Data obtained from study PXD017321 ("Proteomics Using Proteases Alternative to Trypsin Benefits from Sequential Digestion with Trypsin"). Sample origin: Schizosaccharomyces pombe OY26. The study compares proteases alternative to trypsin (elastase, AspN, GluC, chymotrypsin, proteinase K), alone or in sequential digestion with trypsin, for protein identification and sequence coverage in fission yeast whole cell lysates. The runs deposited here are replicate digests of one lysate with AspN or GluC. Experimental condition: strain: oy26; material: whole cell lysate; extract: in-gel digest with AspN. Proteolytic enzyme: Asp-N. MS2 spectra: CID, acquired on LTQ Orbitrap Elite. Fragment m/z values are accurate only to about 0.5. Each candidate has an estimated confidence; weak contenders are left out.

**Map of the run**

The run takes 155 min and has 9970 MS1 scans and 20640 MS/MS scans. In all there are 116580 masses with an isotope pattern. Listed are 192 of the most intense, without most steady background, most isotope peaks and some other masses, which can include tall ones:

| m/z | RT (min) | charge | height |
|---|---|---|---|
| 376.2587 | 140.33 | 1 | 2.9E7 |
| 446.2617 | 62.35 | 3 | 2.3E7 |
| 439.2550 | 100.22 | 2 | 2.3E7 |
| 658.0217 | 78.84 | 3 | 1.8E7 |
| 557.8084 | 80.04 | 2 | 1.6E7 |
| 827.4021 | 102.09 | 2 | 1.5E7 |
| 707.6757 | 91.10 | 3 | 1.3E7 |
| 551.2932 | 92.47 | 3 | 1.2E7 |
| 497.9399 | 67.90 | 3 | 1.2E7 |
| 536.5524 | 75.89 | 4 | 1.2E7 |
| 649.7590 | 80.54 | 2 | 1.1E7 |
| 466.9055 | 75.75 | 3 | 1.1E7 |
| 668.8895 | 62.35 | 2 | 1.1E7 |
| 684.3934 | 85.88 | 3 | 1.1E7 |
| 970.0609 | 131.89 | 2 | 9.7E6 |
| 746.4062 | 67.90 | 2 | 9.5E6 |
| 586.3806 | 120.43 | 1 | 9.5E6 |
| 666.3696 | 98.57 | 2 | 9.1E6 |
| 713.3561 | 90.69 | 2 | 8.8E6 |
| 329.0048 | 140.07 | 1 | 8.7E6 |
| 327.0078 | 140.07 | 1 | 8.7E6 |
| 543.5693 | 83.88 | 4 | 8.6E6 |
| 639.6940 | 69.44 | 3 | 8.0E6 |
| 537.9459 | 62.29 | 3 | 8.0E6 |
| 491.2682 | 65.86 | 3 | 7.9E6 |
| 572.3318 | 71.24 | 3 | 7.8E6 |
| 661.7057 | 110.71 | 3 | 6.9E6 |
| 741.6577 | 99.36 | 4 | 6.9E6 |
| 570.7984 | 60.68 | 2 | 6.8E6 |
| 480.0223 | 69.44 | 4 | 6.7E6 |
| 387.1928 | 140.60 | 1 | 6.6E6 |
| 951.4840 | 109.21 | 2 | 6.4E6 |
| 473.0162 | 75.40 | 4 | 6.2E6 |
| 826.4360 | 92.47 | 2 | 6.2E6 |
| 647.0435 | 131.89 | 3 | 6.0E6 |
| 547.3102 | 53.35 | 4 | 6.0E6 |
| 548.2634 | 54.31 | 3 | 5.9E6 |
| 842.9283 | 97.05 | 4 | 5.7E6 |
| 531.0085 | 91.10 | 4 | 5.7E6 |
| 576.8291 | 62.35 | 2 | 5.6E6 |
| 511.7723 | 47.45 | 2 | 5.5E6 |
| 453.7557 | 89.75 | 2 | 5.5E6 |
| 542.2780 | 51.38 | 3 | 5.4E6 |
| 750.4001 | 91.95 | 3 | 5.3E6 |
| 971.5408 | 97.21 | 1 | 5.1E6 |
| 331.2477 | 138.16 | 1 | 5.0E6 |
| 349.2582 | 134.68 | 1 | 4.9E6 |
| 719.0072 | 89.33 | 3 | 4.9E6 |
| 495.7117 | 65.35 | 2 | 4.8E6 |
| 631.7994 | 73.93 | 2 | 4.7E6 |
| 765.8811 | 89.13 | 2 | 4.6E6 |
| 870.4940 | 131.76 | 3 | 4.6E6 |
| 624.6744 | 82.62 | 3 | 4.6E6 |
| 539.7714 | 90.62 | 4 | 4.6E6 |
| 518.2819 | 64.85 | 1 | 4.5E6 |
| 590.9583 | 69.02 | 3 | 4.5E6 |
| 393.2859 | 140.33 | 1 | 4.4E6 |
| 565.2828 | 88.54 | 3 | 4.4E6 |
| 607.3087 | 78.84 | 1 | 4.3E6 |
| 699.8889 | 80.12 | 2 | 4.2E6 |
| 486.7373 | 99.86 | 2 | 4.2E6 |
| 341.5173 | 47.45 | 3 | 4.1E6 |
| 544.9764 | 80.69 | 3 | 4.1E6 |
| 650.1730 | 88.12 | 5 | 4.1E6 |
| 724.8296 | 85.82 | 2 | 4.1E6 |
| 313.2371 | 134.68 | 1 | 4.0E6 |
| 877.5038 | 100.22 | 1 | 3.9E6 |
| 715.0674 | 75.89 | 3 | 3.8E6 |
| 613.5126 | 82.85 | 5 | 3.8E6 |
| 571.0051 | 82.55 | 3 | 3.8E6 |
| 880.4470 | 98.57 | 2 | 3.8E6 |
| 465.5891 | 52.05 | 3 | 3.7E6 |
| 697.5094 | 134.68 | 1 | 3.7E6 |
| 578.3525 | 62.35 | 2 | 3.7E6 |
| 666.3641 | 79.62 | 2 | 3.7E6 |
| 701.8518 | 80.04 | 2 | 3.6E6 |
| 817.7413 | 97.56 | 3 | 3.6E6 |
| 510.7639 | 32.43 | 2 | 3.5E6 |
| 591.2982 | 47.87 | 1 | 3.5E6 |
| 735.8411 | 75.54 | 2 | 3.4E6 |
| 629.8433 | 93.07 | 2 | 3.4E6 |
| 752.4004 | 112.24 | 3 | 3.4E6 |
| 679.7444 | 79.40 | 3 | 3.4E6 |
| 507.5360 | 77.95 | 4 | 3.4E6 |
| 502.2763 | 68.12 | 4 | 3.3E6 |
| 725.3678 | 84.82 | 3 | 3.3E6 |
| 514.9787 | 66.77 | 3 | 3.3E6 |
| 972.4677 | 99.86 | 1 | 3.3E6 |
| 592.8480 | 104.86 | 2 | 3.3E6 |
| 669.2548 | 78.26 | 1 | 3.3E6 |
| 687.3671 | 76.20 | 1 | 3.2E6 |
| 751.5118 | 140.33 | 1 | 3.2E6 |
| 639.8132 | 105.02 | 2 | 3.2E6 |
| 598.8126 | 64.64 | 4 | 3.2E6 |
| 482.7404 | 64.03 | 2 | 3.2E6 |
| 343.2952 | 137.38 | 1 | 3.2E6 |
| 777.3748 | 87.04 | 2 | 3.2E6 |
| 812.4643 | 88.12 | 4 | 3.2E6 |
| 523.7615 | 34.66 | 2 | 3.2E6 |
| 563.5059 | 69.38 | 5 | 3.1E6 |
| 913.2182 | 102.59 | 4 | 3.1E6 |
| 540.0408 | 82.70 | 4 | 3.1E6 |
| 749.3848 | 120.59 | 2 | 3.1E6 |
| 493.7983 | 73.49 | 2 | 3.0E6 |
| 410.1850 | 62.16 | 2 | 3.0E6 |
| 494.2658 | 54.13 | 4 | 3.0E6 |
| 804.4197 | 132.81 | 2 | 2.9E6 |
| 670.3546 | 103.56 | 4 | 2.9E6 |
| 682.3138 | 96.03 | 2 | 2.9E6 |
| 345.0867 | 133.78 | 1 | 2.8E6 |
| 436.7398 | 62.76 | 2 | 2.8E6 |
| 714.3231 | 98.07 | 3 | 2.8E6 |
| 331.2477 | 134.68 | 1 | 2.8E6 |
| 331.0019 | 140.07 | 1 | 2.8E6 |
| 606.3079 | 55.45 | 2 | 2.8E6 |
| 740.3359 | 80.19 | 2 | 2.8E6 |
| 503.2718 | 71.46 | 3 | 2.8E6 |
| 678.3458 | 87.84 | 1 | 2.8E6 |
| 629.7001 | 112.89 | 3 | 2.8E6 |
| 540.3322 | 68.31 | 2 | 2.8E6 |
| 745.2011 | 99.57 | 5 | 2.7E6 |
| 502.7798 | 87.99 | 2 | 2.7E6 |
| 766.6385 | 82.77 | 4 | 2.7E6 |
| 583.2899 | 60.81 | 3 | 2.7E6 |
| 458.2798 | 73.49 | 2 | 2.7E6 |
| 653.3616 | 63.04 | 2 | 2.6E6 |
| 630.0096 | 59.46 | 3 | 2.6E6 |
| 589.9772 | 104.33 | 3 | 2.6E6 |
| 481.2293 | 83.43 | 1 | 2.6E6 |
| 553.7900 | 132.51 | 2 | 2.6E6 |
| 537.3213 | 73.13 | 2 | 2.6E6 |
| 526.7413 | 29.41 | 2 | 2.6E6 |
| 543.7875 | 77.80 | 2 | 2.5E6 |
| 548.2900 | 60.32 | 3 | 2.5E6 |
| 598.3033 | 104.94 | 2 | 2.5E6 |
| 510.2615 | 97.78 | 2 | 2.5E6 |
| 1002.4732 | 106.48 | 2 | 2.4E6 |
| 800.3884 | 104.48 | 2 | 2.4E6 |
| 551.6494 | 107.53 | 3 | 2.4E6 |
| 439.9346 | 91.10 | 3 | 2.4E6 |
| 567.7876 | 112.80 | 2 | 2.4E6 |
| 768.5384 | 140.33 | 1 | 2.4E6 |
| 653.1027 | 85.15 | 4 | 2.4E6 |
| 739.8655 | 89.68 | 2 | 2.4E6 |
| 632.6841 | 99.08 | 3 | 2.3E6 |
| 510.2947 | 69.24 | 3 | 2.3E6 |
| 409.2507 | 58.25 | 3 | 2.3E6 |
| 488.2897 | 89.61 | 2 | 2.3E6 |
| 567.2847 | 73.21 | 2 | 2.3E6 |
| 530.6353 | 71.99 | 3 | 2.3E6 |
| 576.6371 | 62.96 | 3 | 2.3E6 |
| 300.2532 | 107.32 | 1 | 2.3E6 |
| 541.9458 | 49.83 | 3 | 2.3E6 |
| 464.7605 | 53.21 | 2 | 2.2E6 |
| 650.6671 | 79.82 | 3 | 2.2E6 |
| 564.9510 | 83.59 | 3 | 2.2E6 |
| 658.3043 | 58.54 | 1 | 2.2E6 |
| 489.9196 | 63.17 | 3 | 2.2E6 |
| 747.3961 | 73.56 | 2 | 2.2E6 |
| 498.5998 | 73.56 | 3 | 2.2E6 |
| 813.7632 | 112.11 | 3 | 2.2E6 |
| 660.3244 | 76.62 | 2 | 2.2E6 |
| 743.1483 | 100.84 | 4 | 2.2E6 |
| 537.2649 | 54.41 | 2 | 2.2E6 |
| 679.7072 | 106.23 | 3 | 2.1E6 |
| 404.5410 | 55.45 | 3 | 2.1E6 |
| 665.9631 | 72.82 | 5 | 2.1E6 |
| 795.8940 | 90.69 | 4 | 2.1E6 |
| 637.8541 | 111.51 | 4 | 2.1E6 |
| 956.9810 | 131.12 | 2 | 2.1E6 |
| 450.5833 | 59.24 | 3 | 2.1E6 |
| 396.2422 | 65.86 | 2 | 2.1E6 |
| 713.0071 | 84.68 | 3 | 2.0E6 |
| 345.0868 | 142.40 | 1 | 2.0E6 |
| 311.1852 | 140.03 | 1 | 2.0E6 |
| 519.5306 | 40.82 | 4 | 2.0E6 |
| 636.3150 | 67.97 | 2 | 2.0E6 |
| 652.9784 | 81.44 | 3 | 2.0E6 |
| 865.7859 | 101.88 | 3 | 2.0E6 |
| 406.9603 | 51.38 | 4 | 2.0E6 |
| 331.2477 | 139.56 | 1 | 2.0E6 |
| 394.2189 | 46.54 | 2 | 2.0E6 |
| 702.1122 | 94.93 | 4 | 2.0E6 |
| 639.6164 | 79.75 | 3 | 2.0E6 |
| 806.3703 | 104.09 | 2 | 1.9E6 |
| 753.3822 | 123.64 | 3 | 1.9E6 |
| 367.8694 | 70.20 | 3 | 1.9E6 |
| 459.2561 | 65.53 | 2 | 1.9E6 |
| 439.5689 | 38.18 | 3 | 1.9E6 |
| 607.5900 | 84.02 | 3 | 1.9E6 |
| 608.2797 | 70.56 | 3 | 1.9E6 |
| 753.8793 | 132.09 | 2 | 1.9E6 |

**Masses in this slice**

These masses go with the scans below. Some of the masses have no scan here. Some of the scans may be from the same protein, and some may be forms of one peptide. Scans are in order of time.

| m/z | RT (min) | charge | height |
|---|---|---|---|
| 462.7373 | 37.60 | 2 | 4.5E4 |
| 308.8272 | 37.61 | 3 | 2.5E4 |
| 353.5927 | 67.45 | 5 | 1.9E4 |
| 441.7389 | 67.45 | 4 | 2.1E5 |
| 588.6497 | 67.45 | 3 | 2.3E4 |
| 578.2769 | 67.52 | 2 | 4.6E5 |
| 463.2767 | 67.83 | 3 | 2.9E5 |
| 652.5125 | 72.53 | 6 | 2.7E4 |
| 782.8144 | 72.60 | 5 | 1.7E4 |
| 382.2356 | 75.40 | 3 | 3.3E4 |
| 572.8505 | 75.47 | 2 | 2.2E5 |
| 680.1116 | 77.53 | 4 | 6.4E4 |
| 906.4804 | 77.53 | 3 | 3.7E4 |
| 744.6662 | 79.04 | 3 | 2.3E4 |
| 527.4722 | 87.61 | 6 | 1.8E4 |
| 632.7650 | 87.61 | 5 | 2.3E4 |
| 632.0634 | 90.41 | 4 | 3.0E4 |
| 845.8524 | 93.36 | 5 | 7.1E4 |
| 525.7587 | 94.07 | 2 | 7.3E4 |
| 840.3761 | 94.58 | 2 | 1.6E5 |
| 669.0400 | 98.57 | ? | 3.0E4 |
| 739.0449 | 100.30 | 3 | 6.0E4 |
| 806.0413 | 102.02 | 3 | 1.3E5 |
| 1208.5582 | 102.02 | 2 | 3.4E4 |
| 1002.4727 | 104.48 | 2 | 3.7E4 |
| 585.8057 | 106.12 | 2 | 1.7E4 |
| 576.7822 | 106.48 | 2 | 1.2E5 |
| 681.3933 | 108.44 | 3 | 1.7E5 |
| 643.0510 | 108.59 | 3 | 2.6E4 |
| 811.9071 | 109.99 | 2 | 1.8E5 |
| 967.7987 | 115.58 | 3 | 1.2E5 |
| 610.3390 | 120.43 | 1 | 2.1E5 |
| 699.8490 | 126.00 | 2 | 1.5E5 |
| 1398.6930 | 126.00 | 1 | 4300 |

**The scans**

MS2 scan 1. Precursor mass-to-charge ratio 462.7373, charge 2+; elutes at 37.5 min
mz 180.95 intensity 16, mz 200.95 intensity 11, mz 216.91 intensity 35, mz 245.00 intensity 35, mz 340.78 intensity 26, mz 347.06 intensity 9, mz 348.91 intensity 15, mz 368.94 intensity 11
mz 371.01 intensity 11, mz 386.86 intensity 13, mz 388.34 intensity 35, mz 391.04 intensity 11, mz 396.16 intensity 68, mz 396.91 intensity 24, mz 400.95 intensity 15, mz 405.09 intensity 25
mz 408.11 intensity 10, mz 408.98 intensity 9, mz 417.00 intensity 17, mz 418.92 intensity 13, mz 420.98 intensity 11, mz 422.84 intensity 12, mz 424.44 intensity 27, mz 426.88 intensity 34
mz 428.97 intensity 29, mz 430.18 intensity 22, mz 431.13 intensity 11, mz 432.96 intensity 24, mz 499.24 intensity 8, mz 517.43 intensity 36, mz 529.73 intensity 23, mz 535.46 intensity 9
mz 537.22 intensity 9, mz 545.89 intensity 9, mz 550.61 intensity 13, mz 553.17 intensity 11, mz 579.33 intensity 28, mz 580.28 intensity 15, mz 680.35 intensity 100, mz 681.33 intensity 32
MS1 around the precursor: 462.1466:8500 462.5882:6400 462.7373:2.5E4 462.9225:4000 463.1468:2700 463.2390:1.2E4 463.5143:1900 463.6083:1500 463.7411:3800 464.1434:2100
Interpreted peaks: [(680.35, "y5"), (517.43, "y4"), (245.00, "b2"), (388.34, "y3"), (216.91, "a2"), (681.33, "y5 iso1"), (340.78, "y5++"), (408.11, "b3"), (537.22, "b4")]
Likeliest peptide: DEYEKLK [secure]
Protein: Multifunctional protein ura1 (ura1, Q09794)

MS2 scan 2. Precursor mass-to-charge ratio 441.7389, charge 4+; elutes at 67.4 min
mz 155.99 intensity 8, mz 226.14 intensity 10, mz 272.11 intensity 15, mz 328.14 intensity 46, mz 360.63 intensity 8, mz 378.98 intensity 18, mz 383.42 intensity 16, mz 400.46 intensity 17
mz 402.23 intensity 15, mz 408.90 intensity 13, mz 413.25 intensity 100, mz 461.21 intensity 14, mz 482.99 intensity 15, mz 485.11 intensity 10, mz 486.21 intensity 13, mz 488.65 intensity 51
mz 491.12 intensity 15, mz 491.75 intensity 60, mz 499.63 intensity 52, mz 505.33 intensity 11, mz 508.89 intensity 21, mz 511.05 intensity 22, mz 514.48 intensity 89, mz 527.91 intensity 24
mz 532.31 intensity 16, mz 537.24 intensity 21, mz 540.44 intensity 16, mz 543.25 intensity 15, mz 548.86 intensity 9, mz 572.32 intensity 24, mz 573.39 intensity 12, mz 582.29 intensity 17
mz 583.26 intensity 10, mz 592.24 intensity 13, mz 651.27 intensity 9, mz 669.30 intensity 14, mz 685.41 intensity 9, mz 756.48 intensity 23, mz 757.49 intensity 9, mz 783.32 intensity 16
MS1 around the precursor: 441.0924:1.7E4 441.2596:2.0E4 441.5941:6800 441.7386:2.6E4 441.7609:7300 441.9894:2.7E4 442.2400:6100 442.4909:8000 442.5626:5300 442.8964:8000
Interpreted peaks: [(491.75, "y8++"), (499.63, "b12+++"), (328.14, "y8+++"), (572.32, "y4"), (756.48, "y6"), (582.29, "b4"), (540.44, "b9++"), (783.32, "b6"), (272.11, "b2"), (669.30, "b5"), (573.39, "y4 iso1"), (685.41, "y5"), (651.27, "b5-H2O"), (757.49, "y6 iso1"), (155.99, "y1"), (360.63, "b9+++")]
Likeliest peptide: DRFYSNPKAIFRLH [secure]
Protein: Multifunctional protein ura1 (ura1, Q09794)

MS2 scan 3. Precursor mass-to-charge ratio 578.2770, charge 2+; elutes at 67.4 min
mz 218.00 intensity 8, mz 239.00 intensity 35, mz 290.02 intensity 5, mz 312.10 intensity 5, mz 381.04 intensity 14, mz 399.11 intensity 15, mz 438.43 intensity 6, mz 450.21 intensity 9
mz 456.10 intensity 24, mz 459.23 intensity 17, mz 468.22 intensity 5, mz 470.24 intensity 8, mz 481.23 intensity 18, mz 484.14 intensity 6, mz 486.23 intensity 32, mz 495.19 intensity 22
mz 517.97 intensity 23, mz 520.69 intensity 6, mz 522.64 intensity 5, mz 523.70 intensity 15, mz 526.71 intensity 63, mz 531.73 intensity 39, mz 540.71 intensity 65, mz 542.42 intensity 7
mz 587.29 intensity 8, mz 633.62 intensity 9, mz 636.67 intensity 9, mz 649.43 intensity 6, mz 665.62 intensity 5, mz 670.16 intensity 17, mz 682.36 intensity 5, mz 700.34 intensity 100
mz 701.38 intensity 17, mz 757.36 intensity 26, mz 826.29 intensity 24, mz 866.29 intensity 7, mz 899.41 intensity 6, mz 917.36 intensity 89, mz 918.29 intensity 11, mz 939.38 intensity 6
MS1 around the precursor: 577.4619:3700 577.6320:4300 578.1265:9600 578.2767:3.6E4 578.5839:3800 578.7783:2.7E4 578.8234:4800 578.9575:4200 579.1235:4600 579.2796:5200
Interpreted peaks: [(700.34, "b6"), (917.36, "b8"), (540.71, "b9++"), (239.00, "y2"), (486.23, "b4"), (757.36, "b7"), (826.29, "y7"), (456.10, "y4"), (701.38, "b6 iso1"), (459.23, "b8++"), (670.16, "y6"), (399.11, "y3"), (381.04, "y3-H2O"), (918.29, "b8 iso1"), (587.29, "b5"), (470.24, "y8++"), (939.38, "y8"), (899.41, "b8-H2O"), (520.69, "y9++"), (312.10, "b3-H2O"), (468.22, "b4-H2O"), (682.36, "b6-H2O")]
Likeliest peptide: DTIRTLGC(cam)YG [secure]
Protein: Multifunctional protein ura1 (ura1, Q09794)

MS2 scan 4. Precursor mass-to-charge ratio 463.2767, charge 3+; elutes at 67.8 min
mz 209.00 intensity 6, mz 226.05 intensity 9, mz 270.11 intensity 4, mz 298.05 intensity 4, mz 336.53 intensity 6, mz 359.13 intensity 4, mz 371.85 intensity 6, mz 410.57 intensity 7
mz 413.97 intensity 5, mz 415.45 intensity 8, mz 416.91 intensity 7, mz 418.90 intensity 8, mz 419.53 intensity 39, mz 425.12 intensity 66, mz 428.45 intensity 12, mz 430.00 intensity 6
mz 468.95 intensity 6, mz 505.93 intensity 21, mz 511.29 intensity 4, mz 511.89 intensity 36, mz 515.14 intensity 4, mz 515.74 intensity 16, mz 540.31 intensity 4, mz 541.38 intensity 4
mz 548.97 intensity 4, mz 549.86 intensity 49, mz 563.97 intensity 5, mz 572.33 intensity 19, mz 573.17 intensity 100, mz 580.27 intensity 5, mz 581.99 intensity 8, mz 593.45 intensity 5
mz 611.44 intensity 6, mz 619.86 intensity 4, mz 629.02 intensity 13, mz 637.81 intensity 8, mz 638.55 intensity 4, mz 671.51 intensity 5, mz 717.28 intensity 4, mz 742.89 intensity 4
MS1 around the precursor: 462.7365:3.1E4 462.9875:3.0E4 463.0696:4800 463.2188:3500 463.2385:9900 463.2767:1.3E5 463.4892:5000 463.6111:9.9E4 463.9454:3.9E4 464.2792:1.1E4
Interpreted peaks: [(573.17, "y11++"), (425.12, "y12+++"), (572.33, "y5"), (515.74, "y10++"), (629.02, "b12++"), (226.05, "b2-H2O"), (415.45, "y8++"), (371.85, "y7++"), (671.51, "y6"), (593.45, "b11++"), (717.28, "b7")]
Likeliest peptide: DKDSLSAVKKLAL [secure]
Protein: Multifunctional protein ura1 (ura1, Q09794)

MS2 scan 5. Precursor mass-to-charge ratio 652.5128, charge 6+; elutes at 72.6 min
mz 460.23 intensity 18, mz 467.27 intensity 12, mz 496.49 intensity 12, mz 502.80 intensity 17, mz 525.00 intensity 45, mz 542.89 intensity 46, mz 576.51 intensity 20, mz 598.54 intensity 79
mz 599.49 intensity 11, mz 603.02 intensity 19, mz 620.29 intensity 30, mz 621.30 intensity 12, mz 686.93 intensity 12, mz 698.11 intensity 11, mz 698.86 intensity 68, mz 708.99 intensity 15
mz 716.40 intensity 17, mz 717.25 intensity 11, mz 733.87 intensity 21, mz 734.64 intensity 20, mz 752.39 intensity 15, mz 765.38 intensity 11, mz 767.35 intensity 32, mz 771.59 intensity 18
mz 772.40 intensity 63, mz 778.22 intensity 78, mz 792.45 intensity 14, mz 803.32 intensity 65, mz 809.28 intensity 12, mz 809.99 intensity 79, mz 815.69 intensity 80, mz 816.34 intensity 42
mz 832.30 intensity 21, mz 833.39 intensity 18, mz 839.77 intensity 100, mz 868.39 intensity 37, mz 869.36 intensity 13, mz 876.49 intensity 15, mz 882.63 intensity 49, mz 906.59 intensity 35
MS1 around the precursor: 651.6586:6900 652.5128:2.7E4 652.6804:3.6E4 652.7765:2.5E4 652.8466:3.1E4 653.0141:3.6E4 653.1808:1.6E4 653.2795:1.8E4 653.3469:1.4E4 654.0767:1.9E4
Interpreted peaks: [(815.69, "b24+++"), (598.54, "y11++"), (803.32, "y24+++"), (882.63, "y17++ or b26+++"), (525.00, "y10++"), (733.87, "y14++"), (832.30, "y25+++"), (708.99, "b13++"), (792.45, "y7"), (496.49, "y9++")]
Likeliest peptide: DKSKATRKVSALMSPGLPHAAPSLAEAFGQAPENKAHP [probable]
Protein: Multifunctional protein ura1 (ura1, Q09794)

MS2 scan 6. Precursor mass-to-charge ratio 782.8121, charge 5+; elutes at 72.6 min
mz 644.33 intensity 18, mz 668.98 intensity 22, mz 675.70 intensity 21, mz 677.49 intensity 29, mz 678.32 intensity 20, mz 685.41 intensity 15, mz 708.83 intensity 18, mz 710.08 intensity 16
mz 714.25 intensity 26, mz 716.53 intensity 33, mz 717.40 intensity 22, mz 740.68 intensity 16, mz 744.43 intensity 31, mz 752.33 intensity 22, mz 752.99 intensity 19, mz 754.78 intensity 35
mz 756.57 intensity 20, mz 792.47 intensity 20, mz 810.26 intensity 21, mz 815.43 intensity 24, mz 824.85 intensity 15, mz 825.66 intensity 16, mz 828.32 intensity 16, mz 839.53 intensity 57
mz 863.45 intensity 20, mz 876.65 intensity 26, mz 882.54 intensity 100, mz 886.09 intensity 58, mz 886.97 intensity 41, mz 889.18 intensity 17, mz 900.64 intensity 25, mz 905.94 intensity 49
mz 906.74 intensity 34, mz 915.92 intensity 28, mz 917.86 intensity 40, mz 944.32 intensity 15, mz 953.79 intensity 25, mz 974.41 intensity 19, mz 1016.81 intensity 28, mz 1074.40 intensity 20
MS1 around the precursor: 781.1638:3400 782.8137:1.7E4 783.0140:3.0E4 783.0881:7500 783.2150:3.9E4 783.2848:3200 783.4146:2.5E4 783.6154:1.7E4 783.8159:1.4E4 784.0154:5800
Interpreted peaks: [(882.54, "b26+++ or y17++"), (886.09, "b17++"), (839.53, "b25+++"), (905.94, "b27+++"), (716.53, "b21+++"), (953.79, "y19++"), (792.47, "y7"), (863.45, "y8"), (1074.40, "b21++")]
Likeliest peptide: DKSKATRKVSALMSPGLPHAAPSLAEAFGQAPENKAHP [probable]
Protein: Multifunctional protein ura1 (ura1, Q09794)

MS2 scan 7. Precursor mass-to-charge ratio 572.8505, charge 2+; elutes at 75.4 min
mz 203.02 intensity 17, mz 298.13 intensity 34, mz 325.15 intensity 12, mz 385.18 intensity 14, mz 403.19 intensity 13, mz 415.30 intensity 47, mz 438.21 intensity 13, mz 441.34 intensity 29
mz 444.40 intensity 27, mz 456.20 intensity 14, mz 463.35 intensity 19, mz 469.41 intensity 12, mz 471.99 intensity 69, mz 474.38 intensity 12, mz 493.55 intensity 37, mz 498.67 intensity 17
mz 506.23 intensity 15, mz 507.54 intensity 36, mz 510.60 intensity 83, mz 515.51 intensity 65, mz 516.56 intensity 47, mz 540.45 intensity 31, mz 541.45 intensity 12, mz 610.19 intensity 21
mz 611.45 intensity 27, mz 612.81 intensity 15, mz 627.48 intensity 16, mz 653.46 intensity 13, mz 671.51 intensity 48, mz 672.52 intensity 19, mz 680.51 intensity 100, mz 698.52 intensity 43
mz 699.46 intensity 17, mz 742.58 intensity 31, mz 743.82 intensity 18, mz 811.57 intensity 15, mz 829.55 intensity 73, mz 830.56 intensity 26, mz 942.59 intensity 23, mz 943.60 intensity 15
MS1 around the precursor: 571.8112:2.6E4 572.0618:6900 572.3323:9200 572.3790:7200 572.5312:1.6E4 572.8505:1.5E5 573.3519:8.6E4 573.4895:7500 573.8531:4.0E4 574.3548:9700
Relative to scan 4, the neutral mass is about 243.12 Da lighter. The peaks in common include that scan's y6 and y10++. Shifted by that mass, divided by the ion's charge: that scan's b7 to 474.38 (b5 here), b12++ to 507.54 (b10++ here).
Interpreted peaks: [(829.55, "y8"), (471.99, "y9++ or b9++"), (515.51, "y10++"), (671.51, "y6"), (415.30, "y8++ or b8++"), (507.54, "b10++"), (298.13, "b3-H2O or y3-H2O"), (742.58, "y7"), (444.40, "y4"), (830.56, "y8 iso1"), (942.59, "b9 or y9"), (672.52, "y6 iso1"), (203.02, "b2 or y2"), (811.57, "b8-H2O or y8-H2O"), (385.18, "b4-H2O"), (456.20, "b5-H2O"), (403.19, "b4"), (474.38, "b5")]
Likeliest peptide: DSLSAVKKLAL [secure]
Protein: Multifunctional protein ura1 (ura1, Q09794)

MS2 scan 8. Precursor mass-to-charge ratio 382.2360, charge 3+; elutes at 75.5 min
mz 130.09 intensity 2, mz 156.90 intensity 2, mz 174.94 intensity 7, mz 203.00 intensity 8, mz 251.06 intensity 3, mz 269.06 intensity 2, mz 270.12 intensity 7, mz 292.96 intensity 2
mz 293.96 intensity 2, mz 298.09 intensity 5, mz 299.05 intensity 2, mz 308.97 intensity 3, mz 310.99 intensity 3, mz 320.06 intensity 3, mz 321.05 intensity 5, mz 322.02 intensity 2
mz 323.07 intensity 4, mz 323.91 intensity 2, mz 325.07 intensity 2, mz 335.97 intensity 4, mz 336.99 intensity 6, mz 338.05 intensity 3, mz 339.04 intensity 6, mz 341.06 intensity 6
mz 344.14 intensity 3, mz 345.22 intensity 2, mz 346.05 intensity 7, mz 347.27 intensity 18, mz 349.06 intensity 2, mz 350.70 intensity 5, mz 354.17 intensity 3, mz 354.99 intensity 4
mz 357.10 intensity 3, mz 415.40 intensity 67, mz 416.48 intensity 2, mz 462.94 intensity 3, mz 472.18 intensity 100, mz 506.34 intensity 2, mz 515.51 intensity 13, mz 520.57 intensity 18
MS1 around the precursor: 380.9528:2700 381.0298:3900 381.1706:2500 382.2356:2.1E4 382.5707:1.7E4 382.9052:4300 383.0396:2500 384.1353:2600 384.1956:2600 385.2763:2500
Interpreted peaks: [(472.18, "y9++ or b9++"), (415.40, "y8++ or b8++"), (515.51, "y10++"), (203.00, "b2 or y2")]
Likeliest peptide: DSLSAVKKLAL [secure]
Protein: Multifunctional protein ura1 (ura1, Q09794)

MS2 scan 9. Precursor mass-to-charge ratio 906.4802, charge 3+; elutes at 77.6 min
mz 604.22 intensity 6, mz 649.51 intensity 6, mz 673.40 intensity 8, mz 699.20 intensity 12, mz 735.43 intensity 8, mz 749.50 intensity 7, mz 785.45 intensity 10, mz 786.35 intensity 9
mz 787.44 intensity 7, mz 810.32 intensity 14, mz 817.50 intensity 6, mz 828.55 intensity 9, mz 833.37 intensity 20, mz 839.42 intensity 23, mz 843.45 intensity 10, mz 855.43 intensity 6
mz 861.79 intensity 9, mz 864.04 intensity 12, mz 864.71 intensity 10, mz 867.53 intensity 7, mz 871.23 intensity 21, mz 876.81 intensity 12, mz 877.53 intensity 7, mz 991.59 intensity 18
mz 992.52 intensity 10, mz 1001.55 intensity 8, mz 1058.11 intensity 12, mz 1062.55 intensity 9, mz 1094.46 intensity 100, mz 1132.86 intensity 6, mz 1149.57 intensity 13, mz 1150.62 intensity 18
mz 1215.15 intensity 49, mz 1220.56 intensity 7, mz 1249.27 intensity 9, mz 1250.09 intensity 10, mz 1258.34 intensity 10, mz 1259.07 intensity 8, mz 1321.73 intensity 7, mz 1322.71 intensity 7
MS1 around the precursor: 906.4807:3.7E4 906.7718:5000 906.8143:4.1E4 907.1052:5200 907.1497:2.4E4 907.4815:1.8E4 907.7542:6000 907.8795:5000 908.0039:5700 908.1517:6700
Interpreted peaks: [(839.42, "b26+++"), (991.59, "y10"), (810.32, "b25+++"), (1149.57, "y12"), (699.20, "b14++"), (876.81, "b27+++"), (864.04, "b18++"), (1258.34, "b26++"), (992.52, "y10 iso1"), (843.45, "b8"), (1062.55, "y11"), (828.55, "b17++"), (1249.27, "b26-H2O++"), (673.40, "b6"), (749.50, "b15++"), (1220.56, "y13"), (1322.71, "y14 iso1"), (1321.73, "y14"), (649.51, "b13++"), (604.22, "y6"), (817.50, "y8")]
Likeliest peptide: DAAMQRLGGKVVAVTASASSVNKGESLA [probable]
Protein: Multifunctional protein ura1 (ura1, Q09794)

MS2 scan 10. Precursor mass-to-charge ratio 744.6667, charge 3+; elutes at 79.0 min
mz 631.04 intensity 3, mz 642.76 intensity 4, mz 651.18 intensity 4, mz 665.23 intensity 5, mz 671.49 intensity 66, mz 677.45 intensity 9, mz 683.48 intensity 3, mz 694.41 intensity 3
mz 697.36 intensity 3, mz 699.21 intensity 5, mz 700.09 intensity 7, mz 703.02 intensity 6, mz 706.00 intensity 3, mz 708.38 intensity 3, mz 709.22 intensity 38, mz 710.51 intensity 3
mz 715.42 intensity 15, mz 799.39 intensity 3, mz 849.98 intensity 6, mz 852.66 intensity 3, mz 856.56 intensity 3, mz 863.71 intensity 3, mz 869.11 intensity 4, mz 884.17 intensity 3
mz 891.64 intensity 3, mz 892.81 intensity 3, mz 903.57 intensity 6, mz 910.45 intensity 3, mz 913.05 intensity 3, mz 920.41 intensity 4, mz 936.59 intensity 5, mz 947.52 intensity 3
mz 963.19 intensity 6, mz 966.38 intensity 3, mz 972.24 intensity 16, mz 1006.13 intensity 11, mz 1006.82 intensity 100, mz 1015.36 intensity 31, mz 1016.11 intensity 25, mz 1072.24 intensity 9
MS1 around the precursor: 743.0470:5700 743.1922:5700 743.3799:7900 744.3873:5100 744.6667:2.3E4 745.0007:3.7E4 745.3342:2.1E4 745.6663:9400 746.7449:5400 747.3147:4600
Interpreted peaks: [(1015.36, "b18++"), (972.24, "b17++"), (715.42, "b19+++"), (677.45, "b18+++"), (1072.24, "b19++")]
Likeliest peptide: DGELNFEHTYGRDYSSASLA [probable]
Protein: Multifunctional protein ura1 (ura1, Q09794)

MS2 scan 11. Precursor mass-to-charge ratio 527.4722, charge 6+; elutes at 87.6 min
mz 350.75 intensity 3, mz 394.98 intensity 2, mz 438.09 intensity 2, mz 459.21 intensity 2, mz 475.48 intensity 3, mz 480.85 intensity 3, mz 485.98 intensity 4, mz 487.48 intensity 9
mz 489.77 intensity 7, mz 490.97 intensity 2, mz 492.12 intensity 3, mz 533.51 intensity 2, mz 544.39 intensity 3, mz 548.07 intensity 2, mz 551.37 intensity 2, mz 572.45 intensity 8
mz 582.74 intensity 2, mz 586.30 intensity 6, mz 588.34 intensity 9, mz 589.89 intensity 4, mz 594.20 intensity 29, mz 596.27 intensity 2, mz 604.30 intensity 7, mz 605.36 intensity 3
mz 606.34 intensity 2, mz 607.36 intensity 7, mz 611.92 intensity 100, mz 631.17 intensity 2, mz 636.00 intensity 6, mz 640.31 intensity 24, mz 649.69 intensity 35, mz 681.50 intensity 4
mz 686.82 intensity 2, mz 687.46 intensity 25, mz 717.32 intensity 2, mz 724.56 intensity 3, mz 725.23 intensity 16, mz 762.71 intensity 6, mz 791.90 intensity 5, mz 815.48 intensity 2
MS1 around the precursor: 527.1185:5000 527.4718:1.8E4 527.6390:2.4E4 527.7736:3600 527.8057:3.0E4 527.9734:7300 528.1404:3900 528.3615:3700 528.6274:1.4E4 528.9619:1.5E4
Interpreted peaks: [(611.92, "y16+++"), (649.69, "y17+++"), (687.46, "y18+++"), (725.23, "y19+++"), (588.34, "y15+++"), (604.30, "b6"), (586.30, "b6-H2O"), (605.36, "b6 iso1"), (717.32, "b7")]
Likeliest peptide: DAKSTTLASLLLLASLHNRRIHITNVSSK [probable]
Protein: Multifunctional protein ura1 (ura1, Q09794)

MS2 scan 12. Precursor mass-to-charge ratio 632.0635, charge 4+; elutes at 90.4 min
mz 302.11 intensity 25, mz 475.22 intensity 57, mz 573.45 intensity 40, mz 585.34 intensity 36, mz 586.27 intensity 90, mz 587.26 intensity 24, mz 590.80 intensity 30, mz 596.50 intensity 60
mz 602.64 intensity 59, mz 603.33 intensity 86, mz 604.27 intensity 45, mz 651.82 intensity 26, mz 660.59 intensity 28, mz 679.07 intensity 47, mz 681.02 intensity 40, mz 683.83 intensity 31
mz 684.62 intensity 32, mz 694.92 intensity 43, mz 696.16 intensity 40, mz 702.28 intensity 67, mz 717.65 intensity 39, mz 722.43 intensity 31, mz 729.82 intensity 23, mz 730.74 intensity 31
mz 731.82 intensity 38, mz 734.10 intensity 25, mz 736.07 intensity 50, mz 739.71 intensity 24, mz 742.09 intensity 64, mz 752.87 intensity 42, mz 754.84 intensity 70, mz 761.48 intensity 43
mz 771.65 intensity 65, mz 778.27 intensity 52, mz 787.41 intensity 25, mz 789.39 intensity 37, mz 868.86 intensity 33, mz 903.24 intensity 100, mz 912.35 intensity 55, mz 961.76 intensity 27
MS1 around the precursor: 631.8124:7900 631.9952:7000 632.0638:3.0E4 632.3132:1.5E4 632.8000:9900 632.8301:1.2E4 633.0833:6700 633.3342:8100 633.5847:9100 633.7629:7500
Interpreted peaks: [(603.33, "y5"), (702.28, "y6"), (771.65, "b20+++"), (475.22, "y4"), (912.35, "b16++"), (604.27, "y5 iso1"), (761.48, "b6"), (789.39, "y7"), (868.86, "b15++"), (660.59, "y12-H2O++"), (961.76, "b17++"), (302.11, "b2"), (739.71, "b13-NH3++")]
Likeliest peptide: DWTPFNGKKLYGSIQSVQFDGH isolated at M+1 [probable]
Protein: Multifunctional protein ura1 (ura1, Q09794)

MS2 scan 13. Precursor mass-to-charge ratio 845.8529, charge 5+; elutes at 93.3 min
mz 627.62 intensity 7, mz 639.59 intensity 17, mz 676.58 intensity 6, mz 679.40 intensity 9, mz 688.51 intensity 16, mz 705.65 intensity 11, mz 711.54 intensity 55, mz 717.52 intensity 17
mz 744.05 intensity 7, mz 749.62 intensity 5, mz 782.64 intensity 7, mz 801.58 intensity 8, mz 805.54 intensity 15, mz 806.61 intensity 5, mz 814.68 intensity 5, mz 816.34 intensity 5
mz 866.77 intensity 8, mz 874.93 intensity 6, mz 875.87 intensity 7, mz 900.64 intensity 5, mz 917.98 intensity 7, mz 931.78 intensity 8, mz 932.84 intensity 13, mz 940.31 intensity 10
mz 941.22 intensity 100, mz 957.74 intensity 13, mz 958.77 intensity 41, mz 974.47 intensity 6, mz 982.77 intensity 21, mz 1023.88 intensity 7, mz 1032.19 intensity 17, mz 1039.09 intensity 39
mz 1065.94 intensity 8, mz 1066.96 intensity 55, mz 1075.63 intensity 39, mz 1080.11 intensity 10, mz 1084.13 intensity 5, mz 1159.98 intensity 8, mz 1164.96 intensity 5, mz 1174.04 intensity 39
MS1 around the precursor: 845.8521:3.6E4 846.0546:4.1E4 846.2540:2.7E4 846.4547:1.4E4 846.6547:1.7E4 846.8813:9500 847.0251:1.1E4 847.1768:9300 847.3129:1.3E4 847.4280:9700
Interpreted peaks: [(805.54, "b7"), (806.61, "b7 iso1")]
Likeliest peptide: DAIVLRHPSIESARIAANFSPVPIINGGNGSKEHPTQAFL isolated at M+1 [outside chance] or DAIVLRHPSIESARIAANFSPVPIINGGN(deam)GSKEHPTQAFL [outside chance] or DAIVLRHPSIESARIAANFSPVPIIN(deam)GGNGSKEHPTQAFL [outside chance]
Protein: Multifunctional protein ura1 (ura1, Q09794), if the peptide is right

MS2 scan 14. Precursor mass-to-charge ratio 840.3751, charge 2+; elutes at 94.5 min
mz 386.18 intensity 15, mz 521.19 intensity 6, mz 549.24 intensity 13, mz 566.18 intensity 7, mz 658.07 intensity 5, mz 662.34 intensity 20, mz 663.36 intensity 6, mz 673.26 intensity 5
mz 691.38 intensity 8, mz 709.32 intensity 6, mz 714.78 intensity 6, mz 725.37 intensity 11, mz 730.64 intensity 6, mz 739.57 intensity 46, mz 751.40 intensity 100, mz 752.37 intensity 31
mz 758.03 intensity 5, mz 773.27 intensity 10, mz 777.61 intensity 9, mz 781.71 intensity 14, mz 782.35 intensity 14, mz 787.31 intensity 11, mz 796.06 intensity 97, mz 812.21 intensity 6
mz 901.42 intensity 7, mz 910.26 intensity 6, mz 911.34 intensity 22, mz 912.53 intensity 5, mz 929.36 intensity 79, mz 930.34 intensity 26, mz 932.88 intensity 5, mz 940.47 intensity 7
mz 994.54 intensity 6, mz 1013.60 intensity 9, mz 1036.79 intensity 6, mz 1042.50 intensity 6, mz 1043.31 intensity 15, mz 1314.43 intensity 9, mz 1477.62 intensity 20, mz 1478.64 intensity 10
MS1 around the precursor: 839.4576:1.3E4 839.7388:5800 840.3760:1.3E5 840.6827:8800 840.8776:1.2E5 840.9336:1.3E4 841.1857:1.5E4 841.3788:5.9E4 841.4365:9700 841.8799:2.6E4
Interpreted peaks: [(751.40, "y6"), (796.06, "b13++"), (929.36, "b8"), (739.57, "b12++"), (752.37, "y6 iso1"), (930.34, "b8 iso1"), (911.34, "b8-H2O"), (1477.62, "b12"), (1478.64, "b12 iso1"), (773.27, "b6"), (1314.43, "b11"), (901.42, "a8"), (994.54, "y9"), (812.21, "b7-H2O"), (912.53, "b8-H2O iso1")]
Likeliest peptide: DYFMESGVPC(cam)KYLA [probable]
Protein: Multifunctional protein ura1 (ura1, Q09794)

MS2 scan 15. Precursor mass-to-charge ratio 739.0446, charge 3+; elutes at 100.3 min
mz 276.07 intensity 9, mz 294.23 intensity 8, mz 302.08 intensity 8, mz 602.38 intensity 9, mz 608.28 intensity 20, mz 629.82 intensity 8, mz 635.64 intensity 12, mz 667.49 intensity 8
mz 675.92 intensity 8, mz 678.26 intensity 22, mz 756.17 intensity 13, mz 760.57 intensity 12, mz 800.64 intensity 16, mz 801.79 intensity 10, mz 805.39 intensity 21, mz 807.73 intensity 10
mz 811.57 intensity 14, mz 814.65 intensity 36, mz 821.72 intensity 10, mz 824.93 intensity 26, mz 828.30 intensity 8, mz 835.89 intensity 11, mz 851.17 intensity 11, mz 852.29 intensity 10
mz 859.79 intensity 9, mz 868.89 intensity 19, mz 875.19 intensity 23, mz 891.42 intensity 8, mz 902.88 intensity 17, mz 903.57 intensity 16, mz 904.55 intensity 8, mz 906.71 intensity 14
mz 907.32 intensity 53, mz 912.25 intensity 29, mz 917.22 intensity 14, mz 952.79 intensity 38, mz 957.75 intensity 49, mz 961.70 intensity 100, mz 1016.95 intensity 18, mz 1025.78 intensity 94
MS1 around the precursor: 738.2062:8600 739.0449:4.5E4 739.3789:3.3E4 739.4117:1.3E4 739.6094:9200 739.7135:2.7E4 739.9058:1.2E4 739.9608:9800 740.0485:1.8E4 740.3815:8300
Interpreted peaks: [(961.70, "b17++"), (1025.78, "b18++"), (907.32, "y16++"), (957.75, "y17++"), (912.25, "b16++"), (608.28, "y5"), (868.89, "b15++"), (635.64, "y11++"), (276.07, "y2-H2O"), (675.92, "b11++"), (294.23, "y2"), (302.08, "b2")]
Likeliest peptide: DWTPFNGKKLYGSIQSVQF [secure]
Protein: Multifunctional protein ura1 (ura1, Q09794)

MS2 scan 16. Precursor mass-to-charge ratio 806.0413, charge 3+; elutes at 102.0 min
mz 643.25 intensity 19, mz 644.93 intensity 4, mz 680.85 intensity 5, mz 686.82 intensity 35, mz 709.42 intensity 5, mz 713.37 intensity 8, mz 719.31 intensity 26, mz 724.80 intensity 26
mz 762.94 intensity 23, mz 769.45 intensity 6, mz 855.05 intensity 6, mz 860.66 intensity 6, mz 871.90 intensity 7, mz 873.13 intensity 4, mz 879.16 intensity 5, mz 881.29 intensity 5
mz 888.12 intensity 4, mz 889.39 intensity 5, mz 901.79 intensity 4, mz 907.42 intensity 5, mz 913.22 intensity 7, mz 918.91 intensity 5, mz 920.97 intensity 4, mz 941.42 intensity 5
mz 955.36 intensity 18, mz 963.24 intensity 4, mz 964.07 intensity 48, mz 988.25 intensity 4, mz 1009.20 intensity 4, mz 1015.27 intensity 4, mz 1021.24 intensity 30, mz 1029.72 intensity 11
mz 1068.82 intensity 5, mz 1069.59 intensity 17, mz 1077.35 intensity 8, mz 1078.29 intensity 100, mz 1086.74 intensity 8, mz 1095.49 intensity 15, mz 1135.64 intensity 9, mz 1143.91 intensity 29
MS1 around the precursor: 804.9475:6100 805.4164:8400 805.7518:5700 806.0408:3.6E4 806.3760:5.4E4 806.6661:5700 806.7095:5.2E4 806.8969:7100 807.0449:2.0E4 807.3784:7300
Interpreted peaks: nothing assigned
Likeliest peptide: DLPAEEANNEYSLSAHLANNMI [uncertain]
Protein: Multifunctional protein ura1 (ura1, Q09794), if the peptide is right

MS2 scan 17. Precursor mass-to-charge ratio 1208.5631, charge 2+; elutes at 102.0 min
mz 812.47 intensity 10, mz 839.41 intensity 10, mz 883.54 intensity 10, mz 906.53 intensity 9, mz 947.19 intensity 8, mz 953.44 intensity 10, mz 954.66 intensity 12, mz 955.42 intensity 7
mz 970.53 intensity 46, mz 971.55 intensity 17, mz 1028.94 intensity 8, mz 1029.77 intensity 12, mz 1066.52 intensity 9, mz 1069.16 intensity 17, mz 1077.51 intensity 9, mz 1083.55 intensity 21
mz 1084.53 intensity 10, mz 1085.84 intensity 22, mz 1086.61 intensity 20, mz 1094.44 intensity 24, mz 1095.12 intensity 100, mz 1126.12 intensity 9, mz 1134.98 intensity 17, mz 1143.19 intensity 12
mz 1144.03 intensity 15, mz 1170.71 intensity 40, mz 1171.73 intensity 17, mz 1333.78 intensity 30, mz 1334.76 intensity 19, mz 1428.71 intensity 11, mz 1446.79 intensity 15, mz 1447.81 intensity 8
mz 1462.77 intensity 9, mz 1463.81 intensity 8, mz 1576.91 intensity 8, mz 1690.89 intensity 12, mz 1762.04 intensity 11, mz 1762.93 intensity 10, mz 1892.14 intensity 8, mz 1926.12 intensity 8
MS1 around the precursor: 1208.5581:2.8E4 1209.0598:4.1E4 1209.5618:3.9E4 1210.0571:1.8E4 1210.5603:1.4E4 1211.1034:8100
Interpreted peaks: [(970.53, "y9"), (1170.71, "y11"), (1333.78, "y12"), (1083.55, "b10"), (1334.76, "y12 iso1"), (971.55, "y9 iso1"), (1171.73, "y11 iso1"), (1446.79, "b13"), (1143.19, "b21++"), (954.66, "b9 or b18-H2O++"), (1690.89, "y15"), (1762.04, "y16"), (1428.71, "b13-H2O"), (1762.93, "y16 iso1"), (812.47, "y7"), (883.54, "y8"), (1084.53, "b10 iso1"), (1462.77, "y13"), (1066.52, "b10-NH3"), (1463.81, "y13 iso1"), (1447.81, "b13 iso1"), (1576.91, "y14"), (1926.12, "b18")]
Likeliest peptide: DLPAEEANNEYSLSAHLANNMI [secure]
Protein: Multifunctional protein ura1 (ura1, Q09794)

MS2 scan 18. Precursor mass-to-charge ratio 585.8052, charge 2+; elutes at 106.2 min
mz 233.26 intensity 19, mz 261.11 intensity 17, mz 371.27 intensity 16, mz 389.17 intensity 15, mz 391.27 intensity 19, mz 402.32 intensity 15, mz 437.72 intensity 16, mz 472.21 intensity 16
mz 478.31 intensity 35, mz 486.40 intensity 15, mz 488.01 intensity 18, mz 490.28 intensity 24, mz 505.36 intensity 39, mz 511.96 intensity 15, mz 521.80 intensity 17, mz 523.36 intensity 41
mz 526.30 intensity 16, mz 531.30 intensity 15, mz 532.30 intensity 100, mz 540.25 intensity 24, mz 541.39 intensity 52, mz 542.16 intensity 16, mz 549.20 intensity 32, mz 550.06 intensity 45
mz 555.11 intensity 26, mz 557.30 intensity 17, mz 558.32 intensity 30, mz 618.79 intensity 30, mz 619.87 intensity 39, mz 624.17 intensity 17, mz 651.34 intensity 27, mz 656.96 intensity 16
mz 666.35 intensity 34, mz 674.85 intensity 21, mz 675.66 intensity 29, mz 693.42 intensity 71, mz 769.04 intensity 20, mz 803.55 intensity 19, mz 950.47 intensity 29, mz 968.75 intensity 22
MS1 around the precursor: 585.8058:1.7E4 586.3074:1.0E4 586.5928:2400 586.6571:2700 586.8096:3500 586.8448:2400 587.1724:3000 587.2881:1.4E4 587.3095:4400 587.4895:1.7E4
Interpreted peaks: [(693.42, "b6"), (505.36, "b4"), (478.31, "y5"), (666.35, "y7"), (950.47, "b9-H2O"), (391.27, "y4"), (233.26, "a2"), (261.11, "b2")]
Likeliest peptide: FLPFSTSSTLA [secure]
Protein: Multifunctional protein ura1 (ura1, Q09794)

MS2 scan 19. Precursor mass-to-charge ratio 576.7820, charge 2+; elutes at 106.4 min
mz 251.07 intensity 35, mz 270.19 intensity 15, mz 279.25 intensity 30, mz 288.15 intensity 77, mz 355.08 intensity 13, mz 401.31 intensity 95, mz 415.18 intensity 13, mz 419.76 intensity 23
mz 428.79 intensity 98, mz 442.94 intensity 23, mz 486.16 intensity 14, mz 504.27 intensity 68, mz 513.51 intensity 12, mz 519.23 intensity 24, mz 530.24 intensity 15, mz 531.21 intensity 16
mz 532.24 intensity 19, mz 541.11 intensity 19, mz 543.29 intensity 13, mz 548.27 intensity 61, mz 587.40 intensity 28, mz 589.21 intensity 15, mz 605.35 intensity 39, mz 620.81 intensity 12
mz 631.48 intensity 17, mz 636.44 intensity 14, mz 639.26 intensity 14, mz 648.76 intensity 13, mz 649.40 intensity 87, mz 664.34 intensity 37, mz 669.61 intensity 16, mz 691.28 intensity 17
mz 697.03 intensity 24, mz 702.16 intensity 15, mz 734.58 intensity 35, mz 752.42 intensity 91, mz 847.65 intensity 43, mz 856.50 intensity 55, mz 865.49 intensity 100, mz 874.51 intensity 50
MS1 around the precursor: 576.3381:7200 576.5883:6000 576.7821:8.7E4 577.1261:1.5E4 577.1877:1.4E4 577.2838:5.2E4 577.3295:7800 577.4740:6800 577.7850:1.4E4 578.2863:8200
Interpreted peaks: [(865.49, "b8"), (401.31, "y4"), (752.42, "b7"), (649.40, "y6"), (288.15, "y3"), (504.27, "b5"), (548.27, "y5"), (874.51, "y9"), (605.35, "b6"), (251.07, "a2"), (279.25, "b2"), (587.40, "b6-H2O"), (270.19, "y3-H2O"), (486.16, "b5-H2O"), (415.18, "b4-H2O")]
Likeliest peptide: DYPGATFLPTA [secure]
Protein: Multifunctional protein ura1 (ura1, Q09794)

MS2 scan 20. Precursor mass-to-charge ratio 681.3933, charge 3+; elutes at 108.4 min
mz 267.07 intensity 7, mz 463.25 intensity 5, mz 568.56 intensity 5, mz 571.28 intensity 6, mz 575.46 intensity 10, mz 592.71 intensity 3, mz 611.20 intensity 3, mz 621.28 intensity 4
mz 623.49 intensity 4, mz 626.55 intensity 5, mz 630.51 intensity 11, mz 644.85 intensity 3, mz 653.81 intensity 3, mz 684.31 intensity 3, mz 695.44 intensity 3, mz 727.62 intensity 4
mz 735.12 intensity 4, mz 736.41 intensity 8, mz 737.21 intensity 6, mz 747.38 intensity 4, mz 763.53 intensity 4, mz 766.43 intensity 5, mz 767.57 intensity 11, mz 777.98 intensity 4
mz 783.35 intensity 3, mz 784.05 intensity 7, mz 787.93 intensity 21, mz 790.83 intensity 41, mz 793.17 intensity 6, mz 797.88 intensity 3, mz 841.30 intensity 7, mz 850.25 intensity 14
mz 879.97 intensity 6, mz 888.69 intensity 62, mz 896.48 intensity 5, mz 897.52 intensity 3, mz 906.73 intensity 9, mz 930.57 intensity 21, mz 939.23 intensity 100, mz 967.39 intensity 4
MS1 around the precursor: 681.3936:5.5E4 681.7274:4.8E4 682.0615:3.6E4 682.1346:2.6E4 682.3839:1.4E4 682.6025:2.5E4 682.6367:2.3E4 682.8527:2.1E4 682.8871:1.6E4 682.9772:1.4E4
Interpreted peaks: [(939.23, "b17++"), (888.69, "b16++"), (790.83, "b14++"), (850.25, "y15++"), (630.51, "y11++"), (906.73, "y16++"), (736.41, "y13++"), (267.07, "y2"), (793.17, "y14++"), (571.28, "b5"), (463.25, "y4"), (896.48, "b8"), (766.43, "b7-NH3"), (684.31, "b6"), (783.35, "b7")]
Likeliest peptide: DDLNLIVLAKQRSLPVTF [secure]
Protein: Multifunctional protein ura1 (ura1, Q09794)

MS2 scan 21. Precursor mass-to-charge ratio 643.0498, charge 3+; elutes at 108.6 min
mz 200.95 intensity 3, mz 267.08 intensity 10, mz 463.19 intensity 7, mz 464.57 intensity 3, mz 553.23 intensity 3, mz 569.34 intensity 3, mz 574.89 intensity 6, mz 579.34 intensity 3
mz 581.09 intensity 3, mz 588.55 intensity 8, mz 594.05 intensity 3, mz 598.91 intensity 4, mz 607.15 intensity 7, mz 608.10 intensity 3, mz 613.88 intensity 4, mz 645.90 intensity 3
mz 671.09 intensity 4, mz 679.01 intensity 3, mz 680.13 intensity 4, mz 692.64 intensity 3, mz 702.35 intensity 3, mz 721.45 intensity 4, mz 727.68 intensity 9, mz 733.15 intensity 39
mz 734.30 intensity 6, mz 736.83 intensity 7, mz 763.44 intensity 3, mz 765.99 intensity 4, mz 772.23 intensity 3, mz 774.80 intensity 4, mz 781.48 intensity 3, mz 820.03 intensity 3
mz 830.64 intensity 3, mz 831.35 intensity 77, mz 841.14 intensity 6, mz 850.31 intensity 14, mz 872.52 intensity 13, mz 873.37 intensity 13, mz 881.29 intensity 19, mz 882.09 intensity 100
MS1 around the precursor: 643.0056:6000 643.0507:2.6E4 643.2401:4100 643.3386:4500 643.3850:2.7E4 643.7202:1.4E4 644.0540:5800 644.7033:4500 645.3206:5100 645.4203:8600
Against scan 20, this peptide measures about 115.03 Da lighter. Shared peaks include that scan's y2, y4 and y15++. Shifted by that mass, divided by the ion's charge: that scan's b6 to 569.34 (b5 here), b14++ to 733.15 (b13++ here), b16++ to 831.35 (b15++ here), b17++ to 881.29 (b16++ here).
Interpreted peaks: [(831.35, "b15++"), (733.15, "b13++"), (881.29, "b16++"), (850.31, "y15++"), (873.37, "b16-NH3++"), (872.52, "b16-H2O++"), (267.08, "y2"), (727.68, "y13-H2O++"), (463.19, "y4"), (680.13, "y12++"), (763.44, "b7-H2O"), (569.34, "b5")]
Likeliest peptide: DLNLIVLAKQRSLPVTF [probable]
Protein: Multifunctional protein ura1 (ura1, Q09794)

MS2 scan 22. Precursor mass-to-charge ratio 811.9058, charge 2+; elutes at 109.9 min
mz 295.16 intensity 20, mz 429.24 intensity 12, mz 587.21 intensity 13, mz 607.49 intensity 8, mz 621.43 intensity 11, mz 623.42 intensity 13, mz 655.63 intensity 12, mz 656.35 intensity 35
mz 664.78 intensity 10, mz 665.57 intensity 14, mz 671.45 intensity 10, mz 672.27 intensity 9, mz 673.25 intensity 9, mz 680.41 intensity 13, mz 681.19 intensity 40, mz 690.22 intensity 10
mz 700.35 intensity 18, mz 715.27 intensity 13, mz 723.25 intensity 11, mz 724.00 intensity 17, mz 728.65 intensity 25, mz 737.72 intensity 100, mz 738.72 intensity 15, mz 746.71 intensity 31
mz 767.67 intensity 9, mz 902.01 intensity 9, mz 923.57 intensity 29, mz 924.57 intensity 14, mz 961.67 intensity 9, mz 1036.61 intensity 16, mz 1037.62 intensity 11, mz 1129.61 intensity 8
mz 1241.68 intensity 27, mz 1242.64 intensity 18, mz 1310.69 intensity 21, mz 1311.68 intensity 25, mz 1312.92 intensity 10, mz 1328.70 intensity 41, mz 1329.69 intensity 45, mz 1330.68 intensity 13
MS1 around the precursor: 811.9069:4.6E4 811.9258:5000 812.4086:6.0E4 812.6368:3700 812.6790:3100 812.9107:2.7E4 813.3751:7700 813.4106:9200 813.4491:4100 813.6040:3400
Interpreted peaks: [(1328.70, "b11"), (746.71, "b12++"), (923.57, "y7"), (1241.68, "b10"), (1311.68, "b11-NH3"), (1310.69, "b11-H2O"), (295.16, "y2"), (1242.64, "b10 iso1"), (700.35, "b6"), (1036.61, "y8"), (924.57, "y7 iso1"), (587.21, "b5"), (623.42, "y5"), (621.43, "b10++"), (1037.62, "y8 iso1")]
Likeliest peptide: DDQVEIWNKLSYI [secure]
Protein: Multifunctional protein ura1 (ura1, Q09794)

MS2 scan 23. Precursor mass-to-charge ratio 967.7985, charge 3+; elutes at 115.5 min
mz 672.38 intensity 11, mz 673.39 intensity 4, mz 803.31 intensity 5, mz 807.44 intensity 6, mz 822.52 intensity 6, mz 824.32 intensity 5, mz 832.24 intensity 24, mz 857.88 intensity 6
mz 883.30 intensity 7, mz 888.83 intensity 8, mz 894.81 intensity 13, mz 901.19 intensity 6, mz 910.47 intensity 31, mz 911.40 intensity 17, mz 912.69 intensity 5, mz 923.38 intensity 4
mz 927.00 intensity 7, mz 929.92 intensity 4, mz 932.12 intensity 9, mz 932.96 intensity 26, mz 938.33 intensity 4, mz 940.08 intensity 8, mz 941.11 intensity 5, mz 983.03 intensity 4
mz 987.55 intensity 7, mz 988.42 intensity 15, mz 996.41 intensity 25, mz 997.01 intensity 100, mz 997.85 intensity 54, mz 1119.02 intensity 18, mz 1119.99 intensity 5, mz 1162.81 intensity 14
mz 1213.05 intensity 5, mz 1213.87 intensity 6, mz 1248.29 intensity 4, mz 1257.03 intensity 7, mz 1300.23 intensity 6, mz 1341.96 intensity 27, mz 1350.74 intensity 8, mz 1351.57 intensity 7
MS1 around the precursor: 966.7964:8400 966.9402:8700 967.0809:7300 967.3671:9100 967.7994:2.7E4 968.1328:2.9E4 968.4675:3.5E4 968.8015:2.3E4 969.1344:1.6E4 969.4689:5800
Interpreted peaks: [(910.47, "y9"), (996.41, "y19++ or b17++"), (1119.02, "b19++"), (911.40, "y9 iso1"), (888.83, "y16++"), (940.08, "b16++")]
Likeliest peptide: DYTKEC(cam)IASGFTMARFLPFSTSSTLA [uncertain]
Protein: Multifunctional protein ura1 (ura1, Q09794), if the peptide is right

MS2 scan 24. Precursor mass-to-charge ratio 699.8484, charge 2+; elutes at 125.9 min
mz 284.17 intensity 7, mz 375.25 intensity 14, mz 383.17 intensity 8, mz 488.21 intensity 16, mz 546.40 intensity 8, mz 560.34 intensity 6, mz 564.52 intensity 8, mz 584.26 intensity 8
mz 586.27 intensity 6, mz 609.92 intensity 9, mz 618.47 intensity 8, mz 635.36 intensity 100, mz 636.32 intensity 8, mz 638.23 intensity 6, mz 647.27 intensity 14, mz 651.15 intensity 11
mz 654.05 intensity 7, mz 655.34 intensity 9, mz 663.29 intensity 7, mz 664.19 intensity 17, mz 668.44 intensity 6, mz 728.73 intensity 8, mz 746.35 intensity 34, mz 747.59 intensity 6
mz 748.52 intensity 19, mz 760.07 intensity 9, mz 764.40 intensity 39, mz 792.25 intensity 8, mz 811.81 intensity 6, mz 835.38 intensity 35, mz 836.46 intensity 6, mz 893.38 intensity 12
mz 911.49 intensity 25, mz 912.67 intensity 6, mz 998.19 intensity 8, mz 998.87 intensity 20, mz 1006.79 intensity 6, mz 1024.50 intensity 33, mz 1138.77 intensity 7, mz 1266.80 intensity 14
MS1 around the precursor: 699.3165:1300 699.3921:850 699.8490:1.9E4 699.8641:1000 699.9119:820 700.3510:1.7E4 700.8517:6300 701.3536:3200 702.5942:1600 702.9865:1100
Interpreted peaks: [(635.36, "y5"), (764.40, "b7"), (835.38, "y7"), (746.35, "b7-H2O"), (1024.50, "b9"), (911.49, "b8"), (748.52, "y6"), (488.21, "y4"), (1266.80, "b11"), (375.25, "y3"), (893.38, "b8-H2O"), (651.15, "b6"), (618.47, "y5-NH3"), (564.52, "b5"), (383.17, "b4-H2O"), (636.32, "y5 iso1"), (546.40, "b5-H2O"), (1138.77, "b10"), (284.17, "b3-H2O"), (836.46, "y7 iso1"), (912.67, "b8 iso1")]
Likeliest peptide: DVSVYSLFLNQN [secure]
Protein: Multifunctional protein ura1 (ura1, Q09794)

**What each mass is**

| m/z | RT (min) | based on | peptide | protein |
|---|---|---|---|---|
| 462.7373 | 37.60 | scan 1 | DEYEKLK | ura1 |
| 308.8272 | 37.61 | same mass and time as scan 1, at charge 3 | DEYEKLK | ura1 |
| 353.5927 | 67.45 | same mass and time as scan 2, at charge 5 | DRFYSNPKAIFRLH | ura1 |
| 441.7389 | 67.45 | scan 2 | DRFYSNPKAIFRLH | ura1 |
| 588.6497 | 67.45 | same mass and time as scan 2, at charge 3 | DRFYSNPKAIFRLH | ura1 |
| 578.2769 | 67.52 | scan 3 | DTIRTLGC(cam)YG | ura1 |
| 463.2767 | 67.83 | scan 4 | DKDSLSAVKKLAL | ura1 |
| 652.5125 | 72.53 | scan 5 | DKSKATRKVSALMSPGLPHAAPSLAEAFGQAPENKAHP | ura1 |
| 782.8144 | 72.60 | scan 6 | DKSKATRKVSALMSPGLPHAAPSLAEAFGQAPENKAHP | ura1 |
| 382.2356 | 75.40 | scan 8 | DSLSAVKKLAL | ura1 |
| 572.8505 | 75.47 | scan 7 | DSLSAVKKLAL | ura1 |
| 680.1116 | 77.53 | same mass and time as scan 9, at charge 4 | DAAMQRLGGKVVAVTASASSVNKGESLA | ura1 |
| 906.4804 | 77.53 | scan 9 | DAAMQRLGGKVVAVTASASSVNKGESLA | ura1 |
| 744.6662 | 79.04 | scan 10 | DGELNFEHTYGRDYSSASLA | ura1 |
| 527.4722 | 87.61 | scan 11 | DAKSTTLASLLLLASLHNRRIHITNVSSK | ura1 |
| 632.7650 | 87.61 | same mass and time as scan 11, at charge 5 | DAKSTTLASLLLLASLHNRRIHITNVSSK | ura1 |
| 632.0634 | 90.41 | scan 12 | DWTPFNGKKLYGSIQSVQFDGH isolated at M+1 | ura1 |
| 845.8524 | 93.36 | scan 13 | DAIVLRHPSIESARIAANFSPVPIINGGNGSKEHPTQAFL isolated at M+1 (only a guess) | ura1, if the peptide is right |
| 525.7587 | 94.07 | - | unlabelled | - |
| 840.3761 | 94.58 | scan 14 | DYFMESGVPC(cam)KYLA | ura1 |
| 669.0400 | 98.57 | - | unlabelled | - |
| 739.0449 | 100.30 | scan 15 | DWTPFNGKKLYGSIQSVQF | ura1 |
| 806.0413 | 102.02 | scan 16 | DLPAEEANNEYSLSAHLANNMI (uncertain) | ura1, if the peptide is right |
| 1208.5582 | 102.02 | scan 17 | DLPAEEANNEYSLSAHLANNMI | ura1 |
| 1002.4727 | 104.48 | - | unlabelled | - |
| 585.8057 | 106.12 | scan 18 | FLPFSTSSTLA | ura1 |
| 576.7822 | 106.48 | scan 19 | DYPGATFLPTA | ura1 |
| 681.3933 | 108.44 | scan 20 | DDLNLIVLAKQRSLPVTF | ura1 |
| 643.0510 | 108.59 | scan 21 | DLNLIVLAKQRSLPVTF | ura1 |
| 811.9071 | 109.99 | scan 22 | DDQVEIWNKLSYI | ura1 |
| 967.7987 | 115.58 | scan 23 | DYTKEC(cam)IASGFTMARFLPFSTSSTLA (uncertain) | ura1, if the peptide is right |
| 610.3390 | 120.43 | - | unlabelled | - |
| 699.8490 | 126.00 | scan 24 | DVSVYSLFLNQN | ura1 |
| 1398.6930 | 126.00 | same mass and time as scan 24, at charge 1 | DVSVYSLFLNQN | ura1 |

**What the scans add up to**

- Scans 1, 2, 3, 4, 5, 6, 7, 8, 9, 10, 11, 12, 14, 15, 17, 18, 19, 20, 21, 22 and 24: 19 peptides of Multifunctional protein ura1 (ura1, Q09794). These scans cover residues 1432-1467, 1574-1597, 1661-1743, 1792-1805, 1826-1847, 1852-1909, 1994-2031 and 2170-2176 of its 2244 residues. Scans 13, 16 and 23 may belong here too.